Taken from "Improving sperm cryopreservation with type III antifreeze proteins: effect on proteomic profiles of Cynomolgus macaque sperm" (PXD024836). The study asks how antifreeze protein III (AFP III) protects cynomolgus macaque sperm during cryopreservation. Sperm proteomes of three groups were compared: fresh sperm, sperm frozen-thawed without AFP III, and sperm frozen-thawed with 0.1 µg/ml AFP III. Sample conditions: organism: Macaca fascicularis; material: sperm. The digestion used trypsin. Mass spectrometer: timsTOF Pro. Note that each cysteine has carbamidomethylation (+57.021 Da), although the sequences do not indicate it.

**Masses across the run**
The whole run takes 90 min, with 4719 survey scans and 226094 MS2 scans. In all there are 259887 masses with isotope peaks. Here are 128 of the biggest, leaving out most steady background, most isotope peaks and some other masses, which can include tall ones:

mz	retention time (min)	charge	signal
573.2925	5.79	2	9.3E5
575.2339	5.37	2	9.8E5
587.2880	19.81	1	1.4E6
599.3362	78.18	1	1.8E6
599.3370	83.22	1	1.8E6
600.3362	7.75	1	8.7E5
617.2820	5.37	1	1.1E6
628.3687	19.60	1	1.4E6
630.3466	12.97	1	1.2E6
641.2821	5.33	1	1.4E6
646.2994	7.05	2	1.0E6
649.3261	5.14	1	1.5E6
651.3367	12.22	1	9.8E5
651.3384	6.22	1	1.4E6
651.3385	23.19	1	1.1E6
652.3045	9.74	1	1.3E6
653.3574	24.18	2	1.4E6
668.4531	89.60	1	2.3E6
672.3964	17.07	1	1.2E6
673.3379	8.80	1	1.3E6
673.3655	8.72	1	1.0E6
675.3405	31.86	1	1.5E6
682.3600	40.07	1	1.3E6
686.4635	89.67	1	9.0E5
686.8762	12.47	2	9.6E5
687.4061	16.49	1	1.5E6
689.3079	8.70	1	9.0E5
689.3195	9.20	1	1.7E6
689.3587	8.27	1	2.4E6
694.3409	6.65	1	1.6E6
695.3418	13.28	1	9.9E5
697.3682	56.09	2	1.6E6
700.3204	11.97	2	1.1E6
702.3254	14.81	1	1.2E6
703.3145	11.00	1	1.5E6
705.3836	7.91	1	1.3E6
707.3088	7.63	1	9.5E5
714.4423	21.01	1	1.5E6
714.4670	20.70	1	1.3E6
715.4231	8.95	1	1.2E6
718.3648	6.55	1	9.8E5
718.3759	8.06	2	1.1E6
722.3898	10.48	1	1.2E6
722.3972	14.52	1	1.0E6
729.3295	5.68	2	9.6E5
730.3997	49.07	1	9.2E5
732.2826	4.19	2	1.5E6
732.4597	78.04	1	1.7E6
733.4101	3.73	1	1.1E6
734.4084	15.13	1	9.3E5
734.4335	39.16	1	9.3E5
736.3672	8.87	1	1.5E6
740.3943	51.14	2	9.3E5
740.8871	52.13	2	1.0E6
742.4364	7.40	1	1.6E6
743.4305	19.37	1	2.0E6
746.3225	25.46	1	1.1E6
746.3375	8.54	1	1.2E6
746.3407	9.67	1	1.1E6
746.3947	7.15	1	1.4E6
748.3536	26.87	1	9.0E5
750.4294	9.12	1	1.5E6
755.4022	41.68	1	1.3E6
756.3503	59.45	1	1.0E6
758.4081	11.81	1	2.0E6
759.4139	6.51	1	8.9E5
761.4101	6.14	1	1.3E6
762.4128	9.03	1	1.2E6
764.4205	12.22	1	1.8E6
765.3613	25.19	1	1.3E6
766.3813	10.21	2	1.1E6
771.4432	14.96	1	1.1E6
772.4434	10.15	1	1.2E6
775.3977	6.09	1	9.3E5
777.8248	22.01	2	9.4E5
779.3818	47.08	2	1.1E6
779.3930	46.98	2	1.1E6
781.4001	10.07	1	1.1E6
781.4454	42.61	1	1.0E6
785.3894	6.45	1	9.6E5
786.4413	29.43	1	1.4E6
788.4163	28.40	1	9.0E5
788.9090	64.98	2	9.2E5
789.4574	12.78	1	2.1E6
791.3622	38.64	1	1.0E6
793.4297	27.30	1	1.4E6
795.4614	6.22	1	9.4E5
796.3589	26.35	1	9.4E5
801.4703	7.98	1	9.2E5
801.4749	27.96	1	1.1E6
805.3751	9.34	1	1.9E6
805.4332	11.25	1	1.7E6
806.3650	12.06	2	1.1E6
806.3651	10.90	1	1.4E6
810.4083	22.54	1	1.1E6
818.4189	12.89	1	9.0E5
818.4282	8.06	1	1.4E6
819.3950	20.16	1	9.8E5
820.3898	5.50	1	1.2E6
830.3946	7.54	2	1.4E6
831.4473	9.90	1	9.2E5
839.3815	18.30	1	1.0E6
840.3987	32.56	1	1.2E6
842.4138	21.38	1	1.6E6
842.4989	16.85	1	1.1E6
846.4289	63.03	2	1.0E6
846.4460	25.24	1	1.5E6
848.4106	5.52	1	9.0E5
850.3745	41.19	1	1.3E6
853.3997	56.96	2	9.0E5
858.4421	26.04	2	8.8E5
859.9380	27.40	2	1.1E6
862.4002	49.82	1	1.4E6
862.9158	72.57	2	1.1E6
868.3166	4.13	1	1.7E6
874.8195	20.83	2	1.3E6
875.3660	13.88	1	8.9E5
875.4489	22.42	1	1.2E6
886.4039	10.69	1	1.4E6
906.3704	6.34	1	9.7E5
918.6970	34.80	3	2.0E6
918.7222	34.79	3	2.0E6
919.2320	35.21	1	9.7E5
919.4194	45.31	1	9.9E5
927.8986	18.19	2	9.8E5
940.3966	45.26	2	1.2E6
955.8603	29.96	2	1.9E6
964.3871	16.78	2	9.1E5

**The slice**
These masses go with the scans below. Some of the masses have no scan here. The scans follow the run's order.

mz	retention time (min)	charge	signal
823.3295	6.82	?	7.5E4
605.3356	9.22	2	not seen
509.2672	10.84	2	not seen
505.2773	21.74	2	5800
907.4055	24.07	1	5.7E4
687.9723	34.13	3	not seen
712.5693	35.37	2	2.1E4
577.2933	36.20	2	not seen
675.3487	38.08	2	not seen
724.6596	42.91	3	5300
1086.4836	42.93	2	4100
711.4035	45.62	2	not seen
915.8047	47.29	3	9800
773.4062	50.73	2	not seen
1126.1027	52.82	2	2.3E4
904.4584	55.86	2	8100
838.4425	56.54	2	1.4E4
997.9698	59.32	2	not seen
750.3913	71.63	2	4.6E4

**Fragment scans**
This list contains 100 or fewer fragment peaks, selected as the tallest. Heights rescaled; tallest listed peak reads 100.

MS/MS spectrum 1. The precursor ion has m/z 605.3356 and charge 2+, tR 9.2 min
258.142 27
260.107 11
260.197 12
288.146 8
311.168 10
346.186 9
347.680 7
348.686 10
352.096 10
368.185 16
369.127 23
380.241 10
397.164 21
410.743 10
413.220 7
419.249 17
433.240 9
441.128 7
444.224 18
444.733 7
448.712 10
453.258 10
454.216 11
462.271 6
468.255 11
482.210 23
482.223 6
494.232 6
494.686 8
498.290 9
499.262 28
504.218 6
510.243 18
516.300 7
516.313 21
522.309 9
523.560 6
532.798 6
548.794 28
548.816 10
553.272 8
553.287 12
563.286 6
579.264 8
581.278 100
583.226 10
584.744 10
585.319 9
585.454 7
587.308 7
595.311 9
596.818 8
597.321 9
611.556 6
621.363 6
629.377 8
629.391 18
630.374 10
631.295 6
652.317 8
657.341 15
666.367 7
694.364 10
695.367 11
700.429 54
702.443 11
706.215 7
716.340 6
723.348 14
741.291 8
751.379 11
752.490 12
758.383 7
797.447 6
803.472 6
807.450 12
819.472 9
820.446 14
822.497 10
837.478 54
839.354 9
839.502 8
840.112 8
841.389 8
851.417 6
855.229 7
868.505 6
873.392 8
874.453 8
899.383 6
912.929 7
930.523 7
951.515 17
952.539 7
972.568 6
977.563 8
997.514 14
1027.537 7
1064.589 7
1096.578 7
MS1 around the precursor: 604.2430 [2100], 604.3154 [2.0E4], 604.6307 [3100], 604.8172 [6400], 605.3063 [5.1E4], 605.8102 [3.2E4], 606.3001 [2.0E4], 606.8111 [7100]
Call: LVCHAIIGAQK
Confidence: very strong, 99%
Interpreted peaks:
- 258.142: y2-NH3+
- 347.680: b6++
- 369.127: internal CHA
- 397.164: internal VCH
- 419.249: y8++
- 468.255: b9++
- 482.210: internal CHAI
- 499.262: y9++
- 510.243: b4+
- 516.313: y5+
- 548.794: y10++
- 553.287: a5+
- 581.278: b5+
- 596.818: precursor-NH3++
- 597.321: precursor-NH3++ M+1
- 629.391: y6+
- 666.367: a6+
- 694.364: b6+
- 700.429: y7+
- 807.450: b7+
- 820.446: y8-NH3+
- 837.478: y8+
- 997.514: y9+
- 1096.578: y10+

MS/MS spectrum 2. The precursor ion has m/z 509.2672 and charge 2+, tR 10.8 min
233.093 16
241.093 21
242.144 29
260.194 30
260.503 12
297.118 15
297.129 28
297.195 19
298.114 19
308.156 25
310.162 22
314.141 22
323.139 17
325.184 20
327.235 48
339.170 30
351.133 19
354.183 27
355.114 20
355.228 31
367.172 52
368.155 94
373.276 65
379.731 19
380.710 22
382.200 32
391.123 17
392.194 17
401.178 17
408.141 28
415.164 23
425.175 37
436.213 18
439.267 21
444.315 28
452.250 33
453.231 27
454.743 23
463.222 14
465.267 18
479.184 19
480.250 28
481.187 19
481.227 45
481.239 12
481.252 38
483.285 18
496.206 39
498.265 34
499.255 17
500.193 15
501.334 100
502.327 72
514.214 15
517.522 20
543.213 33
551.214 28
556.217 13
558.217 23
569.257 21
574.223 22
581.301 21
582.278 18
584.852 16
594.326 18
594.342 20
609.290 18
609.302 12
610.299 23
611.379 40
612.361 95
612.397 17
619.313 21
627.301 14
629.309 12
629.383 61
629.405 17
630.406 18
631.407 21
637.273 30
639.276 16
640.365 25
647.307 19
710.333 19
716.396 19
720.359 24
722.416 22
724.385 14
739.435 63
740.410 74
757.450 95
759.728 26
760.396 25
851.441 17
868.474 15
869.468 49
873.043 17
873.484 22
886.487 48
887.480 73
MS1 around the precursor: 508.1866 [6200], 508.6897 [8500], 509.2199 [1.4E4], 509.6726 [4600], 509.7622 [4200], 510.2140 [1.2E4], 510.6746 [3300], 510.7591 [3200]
Call: MEQQGALLK
Confidence: very strong, 99%
Interpreted peaks:
- 233.093: a2+
- 260.194: y2+
- 314.141: internal QQG
- 355.228: internal GALL
- 373.276: y3+
- 444.315: y4+
- 501.334: y5+
- 556.217: b5-H2O+
- 574.223: b5+
- 612.361: y6-NH3+
- 629.383: y6+
- 740.410: y7-NH3+
- 757.450: y7+
- 868.474: y8-H2O+
- 869.468: y8-NH3+
- 886.487: y8+

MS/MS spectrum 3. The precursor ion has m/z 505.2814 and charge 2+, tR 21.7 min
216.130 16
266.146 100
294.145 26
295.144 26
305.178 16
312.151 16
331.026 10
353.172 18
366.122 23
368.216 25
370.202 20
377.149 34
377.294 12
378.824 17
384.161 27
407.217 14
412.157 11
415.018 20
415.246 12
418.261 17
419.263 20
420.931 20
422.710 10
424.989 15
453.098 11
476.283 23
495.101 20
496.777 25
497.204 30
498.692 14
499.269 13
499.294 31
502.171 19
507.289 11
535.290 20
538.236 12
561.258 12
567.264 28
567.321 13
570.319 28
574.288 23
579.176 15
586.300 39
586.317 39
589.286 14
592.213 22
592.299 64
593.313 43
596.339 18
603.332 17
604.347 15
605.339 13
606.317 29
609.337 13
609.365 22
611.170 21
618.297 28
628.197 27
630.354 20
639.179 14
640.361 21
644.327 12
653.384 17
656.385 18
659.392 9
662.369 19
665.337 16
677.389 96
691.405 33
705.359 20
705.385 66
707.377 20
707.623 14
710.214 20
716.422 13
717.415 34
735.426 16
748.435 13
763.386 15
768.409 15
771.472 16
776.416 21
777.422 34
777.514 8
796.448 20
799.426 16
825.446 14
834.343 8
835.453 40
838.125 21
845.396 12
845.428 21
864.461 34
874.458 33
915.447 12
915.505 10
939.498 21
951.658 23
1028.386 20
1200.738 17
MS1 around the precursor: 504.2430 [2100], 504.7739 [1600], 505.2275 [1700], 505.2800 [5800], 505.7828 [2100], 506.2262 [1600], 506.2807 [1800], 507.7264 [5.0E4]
Call: VN[Ammonia-loss]PIQGLASK
Confidence: very weak, 25%
Interpreted peaks:
- 216.130: y2-H2O+
- 266.146: a3+
- 294.145: b3+
- 305.178: y3+
- 370.202: internal QGLA
- 407.217: b4+
- 418.261: y4+
- 496.777: precursor-NH3++
- 507.289: a5+
- 535.290: b5+
- 574.288: b6-H2O+
- 586.317: y6-NH3+
- 592.299: b6+
- 603.332: y6+
- 677.389: a7+
- 705.385: b7+
- 716.422: y7+
- 776.416: b8+
- 796.448: y8-NH3+
- 845.428: b9-H2O+

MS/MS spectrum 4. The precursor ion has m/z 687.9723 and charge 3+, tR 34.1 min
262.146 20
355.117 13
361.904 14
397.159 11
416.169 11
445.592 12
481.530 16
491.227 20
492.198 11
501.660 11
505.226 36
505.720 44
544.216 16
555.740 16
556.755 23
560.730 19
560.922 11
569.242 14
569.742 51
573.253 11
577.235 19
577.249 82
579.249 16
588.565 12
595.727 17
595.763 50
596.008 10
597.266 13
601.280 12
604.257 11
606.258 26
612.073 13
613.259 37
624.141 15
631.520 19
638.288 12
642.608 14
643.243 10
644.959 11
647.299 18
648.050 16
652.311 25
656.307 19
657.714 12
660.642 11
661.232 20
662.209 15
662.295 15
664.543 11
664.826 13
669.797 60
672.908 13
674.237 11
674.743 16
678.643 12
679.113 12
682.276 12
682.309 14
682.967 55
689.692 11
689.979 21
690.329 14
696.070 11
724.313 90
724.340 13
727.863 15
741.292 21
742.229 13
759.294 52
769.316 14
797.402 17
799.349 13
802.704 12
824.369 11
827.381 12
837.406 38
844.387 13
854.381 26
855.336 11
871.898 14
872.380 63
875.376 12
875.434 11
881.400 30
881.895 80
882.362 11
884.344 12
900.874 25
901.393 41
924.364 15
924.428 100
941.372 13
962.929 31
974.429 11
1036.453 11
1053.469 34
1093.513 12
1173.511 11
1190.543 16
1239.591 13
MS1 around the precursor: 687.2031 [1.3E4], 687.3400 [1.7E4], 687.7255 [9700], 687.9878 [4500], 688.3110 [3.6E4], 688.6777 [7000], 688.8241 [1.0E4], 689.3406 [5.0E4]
Call: HYNEQSLHESLFGEESR
Confidence: very strong, 99%
Interpreted peaks:
- 262.146: y2+
- 397.159: b3-H2O+
- 505.226: b8++
- 544.216: b4+
- 560.730: b9-H2O++
- 569.742: b9++
- 577.249: y5+
- 595.763: y10++
- 604.257: b10-H2O++
- 613.259: b10++
- 652.311: y11++
- 669.797: b11++
- 682.309: precursor-NH3+++
- 724.313: y6+
- 741.292: b6-H2O+
- 759.294: b6+
- 824.369: y14++
- 837.406: y7+
- 844.387: a7+
- 854.381: b7-H2O+
- 855.336: b7-NH3+
- 872.380: b7+
- 881.400: y15++
- 900.874: b15++
- 924.428: y8+
- 962.929: y16++
- 1036.453: y9-NH3+
- 1053.469: y9+
- 1173.511: y10-NH3+
- 1190.543: y10+

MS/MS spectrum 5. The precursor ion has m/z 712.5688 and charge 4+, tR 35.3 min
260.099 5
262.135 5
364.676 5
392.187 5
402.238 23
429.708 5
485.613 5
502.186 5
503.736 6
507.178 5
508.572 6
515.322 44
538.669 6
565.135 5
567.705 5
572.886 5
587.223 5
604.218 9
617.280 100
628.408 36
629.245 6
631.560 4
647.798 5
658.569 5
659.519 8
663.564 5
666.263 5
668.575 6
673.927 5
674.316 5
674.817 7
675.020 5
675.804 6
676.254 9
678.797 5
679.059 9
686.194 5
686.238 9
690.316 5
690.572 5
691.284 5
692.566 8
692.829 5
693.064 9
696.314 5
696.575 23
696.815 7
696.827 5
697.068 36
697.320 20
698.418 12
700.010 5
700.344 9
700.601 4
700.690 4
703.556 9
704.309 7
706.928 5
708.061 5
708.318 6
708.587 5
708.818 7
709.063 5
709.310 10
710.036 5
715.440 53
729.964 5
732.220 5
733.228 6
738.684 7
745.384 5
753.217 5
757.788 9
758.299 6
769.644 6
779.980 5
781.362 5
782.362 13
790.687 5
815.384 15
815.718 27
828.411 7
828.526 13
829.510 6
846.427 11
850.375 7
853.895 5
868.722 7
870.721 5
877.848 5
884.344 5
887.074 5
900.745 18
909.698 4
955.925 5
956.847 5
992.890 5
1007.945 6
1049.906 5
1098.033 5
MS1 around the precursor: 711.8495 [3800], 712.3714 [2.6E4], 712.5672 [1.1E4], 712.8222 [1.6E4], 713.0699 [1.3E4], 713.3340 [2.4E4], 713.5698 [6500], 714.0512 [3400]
Call: no reliable match

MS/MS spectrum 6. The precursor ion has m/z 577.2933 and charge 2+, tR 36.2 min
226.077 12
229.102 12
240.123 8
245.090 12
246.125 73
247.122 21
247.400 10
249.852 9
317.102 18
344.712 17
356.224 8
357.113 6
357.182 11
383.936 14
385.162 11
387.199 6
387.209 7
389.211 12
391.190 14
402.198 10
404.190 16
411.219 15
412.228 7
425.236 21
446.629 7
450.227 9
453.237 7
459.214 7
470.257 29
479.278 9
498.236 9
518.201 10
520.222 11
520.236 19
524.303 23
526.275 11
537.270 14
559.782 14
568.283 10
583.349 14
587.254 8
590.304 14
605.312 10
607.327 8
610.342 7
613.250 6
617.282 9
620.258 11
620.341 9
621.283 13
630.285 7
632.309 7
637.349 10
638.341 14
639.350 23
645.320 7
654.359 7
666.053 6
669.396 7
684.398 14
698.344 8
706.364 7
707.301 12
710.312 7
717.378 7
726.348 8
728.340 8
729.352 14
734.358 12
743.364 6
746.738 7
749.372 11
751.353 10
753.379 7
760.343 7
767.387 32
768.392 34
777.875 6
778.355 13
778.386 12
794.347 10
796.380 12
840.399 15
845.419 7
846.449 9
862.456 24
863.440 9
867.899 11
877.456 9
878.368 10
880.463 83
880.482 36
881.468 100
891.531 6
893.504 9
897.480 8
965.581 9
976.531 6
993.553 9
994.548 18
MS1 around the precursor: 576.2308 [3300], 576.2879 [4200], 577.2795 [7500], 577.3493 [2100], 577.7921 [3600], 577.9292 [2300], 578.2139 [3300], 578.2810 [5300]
Call: CLLENLYTK
Confidence: very strong, 99%
Interpreted peaks:
- 246.125: a2+
- 387.209: b3+
- 411.219: y3+
- 470.257: internal LLEN
- 498.236: b4-H2O+
- 520.236: internal ENLY
- 524.303: y4+
- 568.283: precursor-H2O++
- 613.250: b5-NH3+
- 620.341: y5-H2O+
- 630.285: b5+
- 638.341: y5+
- 726.348: b6-NH3+
- 743.364: b6+
- 749.372: y6-H2O+
- 767.387: y6+
- 862.456: y7-H2O+
- 863.440: y7-NH3+
- 880.482: y7+
- 976.531: y8-NH3+
- 993.553: y8+

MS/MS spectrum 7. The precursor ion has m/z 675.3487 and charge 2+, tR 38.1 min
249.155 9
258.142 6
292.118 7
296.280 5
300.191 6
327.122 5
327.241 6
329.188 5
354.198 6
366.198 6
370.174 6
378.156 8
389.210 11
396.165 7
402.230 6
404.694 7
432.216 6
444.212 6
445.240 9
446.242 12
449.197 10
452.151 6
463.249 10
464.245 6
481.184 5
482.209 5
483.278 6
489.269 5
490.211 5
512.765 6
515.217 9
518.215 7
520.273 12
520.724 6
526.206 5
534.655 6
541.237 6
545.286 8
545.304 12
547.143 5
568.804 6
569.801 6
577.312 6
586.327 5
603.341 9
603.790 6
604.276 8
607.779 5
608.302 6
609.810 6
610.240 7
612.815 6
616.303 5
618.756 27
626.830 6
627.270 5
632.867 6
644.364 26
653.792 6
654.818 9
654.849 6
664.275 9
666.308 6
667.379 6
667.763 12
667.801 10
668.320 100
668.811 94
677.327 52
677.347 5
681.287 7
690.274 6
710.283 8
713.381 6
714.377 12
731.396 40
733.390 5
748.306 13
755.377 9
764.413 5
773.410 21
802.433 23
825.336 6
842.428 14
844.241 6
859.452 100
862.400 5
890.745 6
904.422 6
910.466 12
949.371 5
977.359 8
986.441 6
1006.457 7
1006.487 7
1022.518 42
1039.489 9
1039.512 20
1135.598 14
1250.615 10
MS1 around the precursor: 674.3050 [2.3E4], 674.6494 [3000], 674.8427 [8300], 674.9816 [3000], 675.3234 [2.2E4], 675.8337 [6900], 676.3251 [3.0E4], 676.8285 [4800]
Call: VDLYGAQTIVDR
Confidence: very strong, 99%
Interpreted peaks:
- 300.191: a3+
- 366.198: y6++
- 389.210: y3+
- 449.197: internal DLYG
- 603.341: y5+
- 713.381: y6-H2O+
- 714.377: y6-NH3+
- 731.396: y6+
- 802.433: y7+
- 842.428: y8-NH3+
- 859.452: y8+
- 1022.518: y9+
- 1135.598: y10+
- 1250.615: y11+

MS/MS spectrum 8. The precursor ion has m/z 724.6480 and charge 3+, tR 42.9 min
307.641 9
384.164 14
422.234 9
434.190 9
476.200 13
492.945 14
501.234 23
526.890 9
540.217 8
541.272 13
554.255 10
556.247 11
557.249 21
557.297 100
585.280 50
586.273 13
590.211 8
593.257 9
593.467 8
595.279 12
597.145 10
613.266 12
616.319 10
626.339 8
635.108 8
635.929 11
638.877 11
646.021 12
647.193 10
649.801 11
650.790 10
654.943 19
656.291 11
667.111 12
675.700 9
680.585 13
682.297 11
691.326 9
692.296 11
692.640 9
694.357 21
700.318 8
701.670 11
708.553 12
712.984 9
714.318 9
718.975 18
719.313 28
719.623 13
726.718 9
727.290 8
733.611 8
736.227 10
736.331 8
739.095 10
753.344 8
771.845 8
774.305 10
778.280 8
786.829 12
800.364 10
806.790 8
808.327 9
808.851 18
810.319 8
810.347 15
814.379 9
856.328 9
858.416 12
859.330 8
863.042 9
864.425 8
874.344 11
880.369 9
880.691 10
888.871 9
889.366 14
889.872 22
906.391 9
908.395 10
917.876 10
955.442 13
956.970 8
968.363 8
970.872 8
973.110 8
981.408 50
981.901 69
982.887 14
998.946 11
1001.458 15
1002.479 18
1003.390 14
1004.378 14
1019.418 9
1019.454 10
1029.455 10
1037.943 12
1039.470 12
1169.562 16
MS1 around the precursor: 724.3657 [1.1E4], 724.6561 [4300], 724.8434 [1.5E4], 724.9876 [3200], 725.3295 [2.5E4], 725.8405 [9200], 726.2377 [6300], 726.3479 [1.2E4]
Call: PLGQCGCTEPAGSYHPVGER
Confidence: very strong, 99%
Interpreted peaks:
- 501.234: y9++
- 556.247: b5+
- 557.297: y5+
- 585.280: y11++
- 613.266: b6+
- 649.801: y12++
- 691.326: y13-H2O++
- 692.296: y19+++
- 694.357: y6+
- 700.318: y13++
- 718.975: precursor-NH3+++
- 719.313: precursor-NH3+++ M+1
- 808.327: b15++
- 808.851: y15++
- 856.328: b8-H2O+
- 874.344: b8+
- 888.871: y16++
- 889.366: y16++ M+1
- 889.872: y16++ M+2
- 906.391: b17++
- 981.408: y18++
- 981.901: y18++ M+1
- 1001.458: y9+
- 1003.390: b9+
- 1037.943: y19++
- 1169.562: y11+

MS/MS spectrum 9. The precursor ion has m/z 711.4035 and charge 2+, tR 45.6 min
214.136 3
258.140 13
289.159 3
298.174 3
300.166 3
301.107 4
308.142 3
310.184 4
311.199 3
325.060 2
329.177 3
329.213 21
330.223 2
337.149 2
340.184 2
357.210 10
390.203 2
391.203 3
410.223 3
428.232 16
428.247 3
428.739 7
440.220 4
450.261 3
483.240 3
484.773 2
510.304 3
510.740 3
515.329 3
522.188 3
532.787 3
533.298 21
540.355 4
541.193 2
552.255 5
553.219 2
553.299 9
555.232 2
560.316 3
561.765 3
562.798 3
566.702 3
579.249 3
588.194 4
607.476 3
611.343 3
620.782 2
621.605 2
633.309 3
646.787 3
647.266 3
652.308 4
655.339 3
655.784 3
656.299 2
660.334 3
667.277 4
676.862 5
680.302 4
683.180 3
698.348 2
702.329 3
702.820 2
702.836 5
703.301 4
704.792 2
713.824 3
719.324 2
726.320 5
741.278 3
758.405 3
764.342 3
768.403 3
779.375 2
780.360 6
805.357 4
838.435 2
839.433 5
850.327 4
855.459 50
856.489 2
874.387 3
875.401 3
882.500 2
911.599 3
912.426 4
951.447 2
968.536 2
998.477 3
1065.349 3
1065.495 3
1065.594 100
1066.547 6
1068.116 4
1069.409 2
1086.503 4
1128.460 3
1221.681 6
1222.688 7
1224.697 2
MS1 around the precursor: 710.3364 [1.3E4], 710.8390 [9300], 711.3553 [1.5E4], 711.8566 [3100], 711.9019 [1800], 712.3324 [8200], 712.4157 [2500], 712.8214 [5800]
Call: TVGVPLPQDVIQR
Confidence: very strong, 99%
Interpreted peaks:
- 258.140: b3+
- 329.213: a4+
- 357.210: b4+
- 428.232: y7++
- 484.773: y8++
- 515.329: y4+
- 533.298: y9++
- 611.343: y11++
- 758.405: y6+
- 838.435: y7-NH3+
- 855.459: y7+
- 968.536: y8+
- 1065.594: y9+
- 1221.681: y11+
- 1222.688: y11+ M+1

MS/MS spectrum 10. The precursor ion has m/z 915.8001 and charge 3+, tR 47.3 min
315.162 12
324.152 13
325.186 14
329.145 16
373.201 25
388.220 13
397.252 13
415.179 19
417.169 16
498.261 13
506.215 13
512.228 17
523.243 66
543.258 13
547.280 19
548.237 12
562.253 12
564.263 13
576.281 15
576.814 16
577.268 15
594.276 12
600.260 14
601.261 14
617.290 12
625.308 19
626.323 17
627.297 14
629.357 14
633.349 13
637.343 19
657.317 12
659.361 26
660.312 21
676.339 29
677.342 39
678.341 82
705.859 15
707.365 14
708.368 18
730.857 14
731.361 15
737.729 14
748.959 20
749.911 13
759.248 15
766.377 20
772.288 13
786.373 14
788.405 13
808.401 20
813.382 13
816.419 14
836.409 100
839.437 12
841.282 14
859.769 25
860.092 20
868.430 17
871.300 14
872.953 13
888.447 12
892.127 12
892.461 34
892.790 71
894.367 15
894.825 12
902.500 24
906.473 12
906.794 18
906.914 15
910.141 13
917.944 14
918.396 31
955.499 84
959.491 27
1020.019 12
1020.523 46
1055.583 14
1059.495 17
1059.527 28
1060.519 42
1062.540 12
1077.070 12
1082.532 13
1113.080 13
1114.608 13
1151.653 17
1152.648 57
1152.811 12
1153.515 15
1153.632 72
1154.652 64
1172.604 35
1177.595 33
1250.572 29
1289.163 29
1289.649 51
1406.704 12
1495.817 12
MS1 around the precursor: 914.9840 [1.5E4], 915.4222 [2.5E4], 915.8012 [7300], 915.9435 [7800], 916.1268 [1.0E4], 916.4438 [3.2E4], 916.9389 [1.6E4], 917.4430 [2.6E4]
Call: APPQEALEPSTEPLLITAEEQKPEK
Confidence: strong, 90%
Interpreted peaks:
- 373.201: y3+
- 415.179: internal EPST
- 506.215: b5-NH3+
- 512.228: internal PSTEP
- 523.243: b5+
- 576.281: b6-H2O+
- 594.276: b6+
- 629.357: y5+
- 707.365: b7+
- 836.409: b8+
- 859.769: y23+++
- 892.127: y24+++
- 892.461: y24+++ M+1
- 892.790: y24+++ M+2
- 910.141: precursor-NH3+++
- 955.499: y17++
- 1020.019: y18++
- 1059.527: y9+
- 1172.604: y10+
- 1250.572: b12+
- 1289.163: y23++
- 1495.817: y13+

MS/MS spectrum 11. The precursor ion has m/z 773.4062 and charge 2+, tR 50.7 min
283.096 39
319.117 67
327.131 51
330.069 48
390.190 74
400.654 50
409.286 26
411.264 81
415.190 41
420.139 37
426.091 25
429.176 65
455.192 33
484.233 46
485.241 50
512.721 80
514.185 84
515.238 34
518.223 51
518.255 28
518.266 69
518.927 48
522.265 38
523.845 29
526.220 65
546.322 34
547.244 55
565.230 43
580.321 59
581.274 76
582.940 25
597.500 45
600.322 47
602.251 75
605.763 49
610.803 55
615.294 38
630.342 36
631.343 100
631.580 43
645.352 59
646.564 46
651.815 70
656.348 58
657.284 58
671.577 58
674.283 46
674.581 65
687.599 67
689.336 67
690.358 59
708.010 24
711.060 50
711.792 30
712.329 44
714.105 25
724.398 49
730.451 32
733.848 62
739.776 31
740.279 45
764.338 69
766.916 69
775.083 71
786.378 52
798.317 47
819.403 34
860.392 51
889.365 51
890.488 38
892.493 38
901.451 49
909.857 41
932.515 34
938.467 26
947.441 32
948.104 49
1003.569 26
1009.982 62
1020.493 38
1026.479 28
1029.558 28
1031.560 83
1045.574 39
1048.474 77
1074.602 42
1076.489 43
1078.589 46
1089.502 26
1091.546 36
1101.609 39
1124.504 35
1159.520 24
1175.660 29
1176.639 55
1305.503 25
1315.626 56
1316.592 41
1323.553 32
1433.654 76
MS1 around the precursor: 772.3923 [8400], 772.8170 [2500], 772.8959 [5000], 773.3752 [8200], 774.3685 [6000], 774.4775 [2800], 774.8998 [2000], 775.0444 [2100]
Call: QGNATALFILPSEGK
Confidence: moderate, 70%
Interpreted peaks:
- 283.096: b3-NH3+
- 455.192: b5-NH3+
- 526.220: b6-NH3+
- 630.342: y6+
- 656.348: b7+
- 786.378: b8-NH3+
- 890.488: y8+
- 1003.569: y9+
- 1029.558: b10+
- 1074.602: y10+
- 1175.660: y11+

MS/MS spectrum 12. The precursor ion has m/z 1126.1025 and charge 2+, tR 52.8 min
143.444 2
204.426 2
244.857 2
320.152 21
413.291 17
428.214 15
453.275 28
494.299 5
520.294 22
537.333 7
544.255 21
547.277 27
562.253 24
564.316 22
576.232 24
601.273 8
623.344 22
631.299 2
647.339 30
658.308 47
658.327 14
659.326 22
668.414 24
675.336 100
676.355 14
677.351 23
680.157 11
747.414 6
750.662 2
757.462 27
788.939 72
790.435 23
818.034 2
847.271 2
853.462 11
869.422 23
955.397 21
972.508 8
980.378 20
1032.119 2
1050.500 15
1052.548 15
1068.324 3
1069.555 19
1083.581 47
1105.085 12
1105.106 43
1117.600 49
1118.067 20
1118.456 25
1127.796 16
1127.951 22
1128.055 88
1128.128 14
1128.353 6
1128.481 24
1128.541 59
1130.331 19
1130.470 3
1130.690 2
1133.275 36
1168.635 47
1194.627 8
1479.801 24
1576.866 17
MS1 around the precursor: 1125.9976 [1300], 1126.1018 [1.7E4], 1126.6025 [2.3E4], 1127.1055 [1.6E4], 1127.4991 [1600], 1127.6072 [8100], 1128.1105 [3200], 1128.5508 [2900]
Call: unknown

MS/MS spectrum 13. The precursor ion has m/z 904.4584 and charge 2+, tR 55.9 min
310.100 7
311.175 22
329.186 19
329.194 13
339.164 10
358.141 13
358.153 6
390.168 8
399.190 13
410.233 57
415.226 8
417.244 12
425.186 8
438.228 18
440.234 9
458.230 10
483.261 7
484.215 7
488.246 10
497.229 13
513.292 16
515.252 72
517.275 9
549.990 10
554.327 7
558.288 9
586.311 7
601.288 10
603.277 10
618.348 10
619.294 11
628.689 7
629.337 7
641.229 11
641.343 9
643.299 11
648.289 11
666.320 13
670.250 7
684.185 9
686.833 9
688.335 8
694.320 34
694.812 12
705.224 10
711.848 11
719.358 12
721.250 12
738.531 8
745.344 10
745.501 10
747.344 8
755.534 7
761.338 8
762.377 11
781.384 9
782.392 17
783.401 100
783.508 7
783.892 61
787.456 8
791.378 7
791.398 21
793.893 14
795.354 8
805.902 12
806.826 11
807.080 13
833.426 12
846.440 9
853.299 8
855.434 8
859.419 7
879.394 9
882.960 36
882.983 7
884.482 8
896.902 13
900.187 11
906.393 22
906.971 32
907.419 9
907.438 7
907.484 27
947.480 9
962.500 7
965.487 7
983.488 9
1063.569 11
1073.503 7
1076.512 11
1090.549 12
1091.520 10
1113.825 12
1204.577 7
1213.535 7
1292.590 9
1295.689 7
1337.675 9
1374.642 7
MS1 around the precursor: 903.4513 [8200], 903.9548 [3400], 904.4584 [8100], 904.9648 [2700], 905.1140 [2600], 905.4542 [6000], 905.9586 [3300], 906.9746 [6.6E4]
Call: VVGSEFVQK[Carbamyl]YLGEGPR
Confidence: very weak, 35%
Interpreted peaks:
- 329.194: y3+
- 440.234: y4-H2O+
- 458.230: y4+
- 515.252: y5+
- 586.311: y10-H2O++
- 601.288: b6-H2O+
- 619.294: b6+
- 791.398: y7+
- 846.440: b8+
- 962.500: y8+
- 1090.549: y9+

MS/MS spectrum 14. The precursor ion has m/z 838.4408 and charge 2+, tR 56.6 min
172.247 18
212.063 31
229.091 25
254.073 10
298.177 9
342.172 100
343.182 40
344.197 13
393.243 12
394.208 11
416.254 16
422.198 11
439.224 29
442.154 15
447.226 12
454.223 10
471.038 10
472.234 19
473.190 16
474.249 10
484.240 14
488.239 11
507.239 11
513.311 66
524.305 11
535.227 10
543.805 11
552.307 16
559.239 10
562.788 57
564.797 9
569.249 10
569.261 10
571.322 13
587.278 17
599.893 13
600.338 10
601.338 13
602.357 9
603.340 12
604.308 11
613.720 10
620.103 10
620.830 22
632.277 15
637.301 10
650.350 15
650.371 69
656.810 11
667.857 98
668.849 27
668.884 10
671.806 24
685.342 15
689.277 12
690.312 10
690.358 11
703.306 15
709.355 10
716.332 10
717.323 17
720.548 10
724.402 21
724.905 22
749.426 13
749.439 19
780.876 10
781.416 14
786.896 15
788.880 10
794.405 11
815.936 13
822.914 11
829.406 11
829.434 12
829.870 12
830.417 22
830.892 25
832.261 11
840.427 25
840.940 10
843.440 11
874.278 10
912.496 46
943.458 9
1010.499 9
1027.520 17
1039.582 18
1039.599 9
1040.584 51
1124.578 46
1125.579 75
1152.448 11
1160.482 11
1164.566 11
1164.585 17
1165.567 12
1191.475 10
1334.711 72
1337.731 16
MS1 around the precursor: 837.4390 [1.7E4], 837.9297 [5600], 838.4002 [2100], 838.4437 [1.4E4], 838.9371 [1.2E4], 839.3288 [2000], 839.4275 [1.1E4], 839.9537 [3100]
Call: no confident match

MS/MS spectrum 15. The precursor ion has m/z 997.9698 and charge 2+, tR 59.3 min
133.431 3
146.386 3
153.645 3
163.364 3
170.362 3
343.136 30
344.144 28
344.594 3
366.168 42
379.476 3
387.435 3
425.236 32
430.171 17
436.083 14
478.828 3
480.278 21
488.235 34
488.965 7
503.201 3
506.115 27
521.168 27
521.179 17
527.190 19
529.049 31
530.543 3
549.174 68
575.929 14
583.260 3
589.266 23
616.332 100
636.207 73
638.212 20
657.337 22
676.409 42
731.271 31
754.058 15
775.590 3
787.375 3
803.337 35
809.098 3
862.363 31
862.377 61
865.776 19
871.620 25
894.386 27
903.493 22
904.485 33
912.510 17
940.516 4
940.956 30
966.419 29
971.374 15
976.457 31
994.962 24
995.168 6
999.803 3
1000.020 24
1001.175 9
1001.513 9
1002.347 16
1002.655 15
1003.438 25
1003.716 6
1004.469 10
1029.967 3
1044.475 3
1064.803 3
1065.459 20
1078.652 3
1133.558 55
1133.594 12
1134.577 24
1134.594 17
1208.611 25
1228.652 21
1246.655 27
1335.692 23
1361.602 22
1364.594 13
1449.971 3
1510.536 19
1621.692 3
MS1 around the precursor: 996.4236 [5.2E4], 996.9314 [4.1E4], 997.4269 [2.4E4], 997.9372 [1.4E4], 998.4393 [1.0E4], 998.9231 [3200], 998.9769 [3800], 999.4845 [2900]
Call: DCCISLLTESSLKPTDR
Confidence: very weak, 30%
Interpreted peaks:
- 488.235: y4+
- 521.179: a4+
- 549.174: b4+
- 616.332: y5+
- 636.207: b5+
- 731.271: b6-H2O+
- 862.377: b7+
- 903.493: y8+
- 1133.594: y10+
- 1228.652: y11-H2O+
- 1246.655: y11+
- 1361.602: b12-H2O+

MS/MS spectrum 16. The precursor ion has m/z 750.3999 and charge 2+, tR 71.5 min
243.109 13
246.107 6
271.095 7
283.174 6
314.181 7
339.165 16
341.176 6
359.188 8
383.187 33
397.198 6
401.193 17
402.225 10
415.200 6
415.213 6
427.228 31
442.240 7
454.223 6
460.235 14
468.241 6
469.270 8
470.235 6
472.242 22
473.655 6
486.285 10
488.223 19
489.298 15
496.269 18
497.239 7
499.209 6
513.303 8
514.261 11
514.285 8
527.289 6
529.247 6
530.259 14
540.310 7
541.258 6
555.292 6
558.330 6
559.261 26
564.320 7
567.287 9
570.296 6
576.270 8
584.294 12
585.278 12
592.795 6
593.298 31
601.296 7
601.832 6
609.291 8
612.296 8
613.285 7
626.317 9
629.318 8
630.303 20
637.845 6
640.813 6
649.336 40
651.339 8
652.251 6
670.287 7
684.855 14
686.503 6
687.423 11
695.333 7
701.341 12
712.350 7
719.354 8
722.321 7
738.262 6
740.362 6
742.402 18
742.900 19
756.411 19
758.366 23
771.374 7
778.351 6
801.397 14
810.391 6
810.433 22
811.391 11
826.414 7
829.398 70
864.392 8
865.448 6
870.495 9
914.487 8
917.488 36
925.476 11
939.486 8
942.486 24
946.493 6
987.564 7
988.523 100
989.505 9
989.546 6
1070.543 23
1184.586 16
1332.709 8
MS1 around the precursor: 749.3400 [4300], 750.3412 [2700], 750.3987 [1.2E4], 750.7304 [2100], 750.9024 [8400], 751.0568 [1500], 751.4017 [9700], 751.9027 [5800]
Call: TGSLEAAQALQNLAL
Confidence: very strong, 99%
Interpreted peaks:
- 246.107: b3+
- 341.176: b4-H2O+
- 359.188: b4+
- 427.228: internal ALQN
- 460.235: a5+
- 488.223: b5+
- 541.258: b6-H2O+
- 558.330: y5+
- 559.261: b6+
- 612.296: b7-H2O+
- 630.303: b7+
- 740.362: b8-H2O+
- 758.366: b8+
- 811.391: b9-H2O+
- 829.398: b9+
- 870.495: y8+
- 914.487: a10+
- 925.476: b10-NH3+
- 942.486: b10+
- 1070.543: b11+
- 1184.586: b12+

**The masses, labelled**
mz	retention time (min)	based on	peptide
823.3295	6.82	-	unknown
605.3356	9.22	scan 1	LVCHAIIGAQK
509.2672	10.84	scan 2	MEQQGALLK
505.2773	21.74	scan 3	VN[Ammonia-loss]PIQGLASK (only a guess)
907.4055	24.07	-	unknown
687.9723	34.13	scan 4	HYNEQSLHESLFGEESR
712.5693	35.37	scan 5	unknown
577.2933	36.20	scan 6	CLLENLYTK
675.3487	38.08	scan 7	VDLYGAQTIVDR
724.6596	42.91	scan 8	PLGQCGCTEPAGSYHPVGER
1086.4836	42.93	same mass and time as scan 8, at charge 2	PLGQCGCTEPAGSYHPVGER
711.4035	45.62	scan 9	TVGVPLPQDVIQR
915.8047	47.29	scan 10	APPQEALEPSTEPLLITAEEQKPEK
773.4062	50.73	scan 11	QGNATALFILPSEGK (uncertain)
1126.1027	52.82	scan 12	unknown
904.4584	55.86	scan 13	VVGSEFVQK[Carbamyl]YLGEGPR (only a guess)
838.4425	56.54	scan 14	unknown
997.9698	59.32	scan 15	DCCISLLTESSLKPTDR (only a guess)
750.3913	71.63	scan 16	TGSLEAAQALQNLAL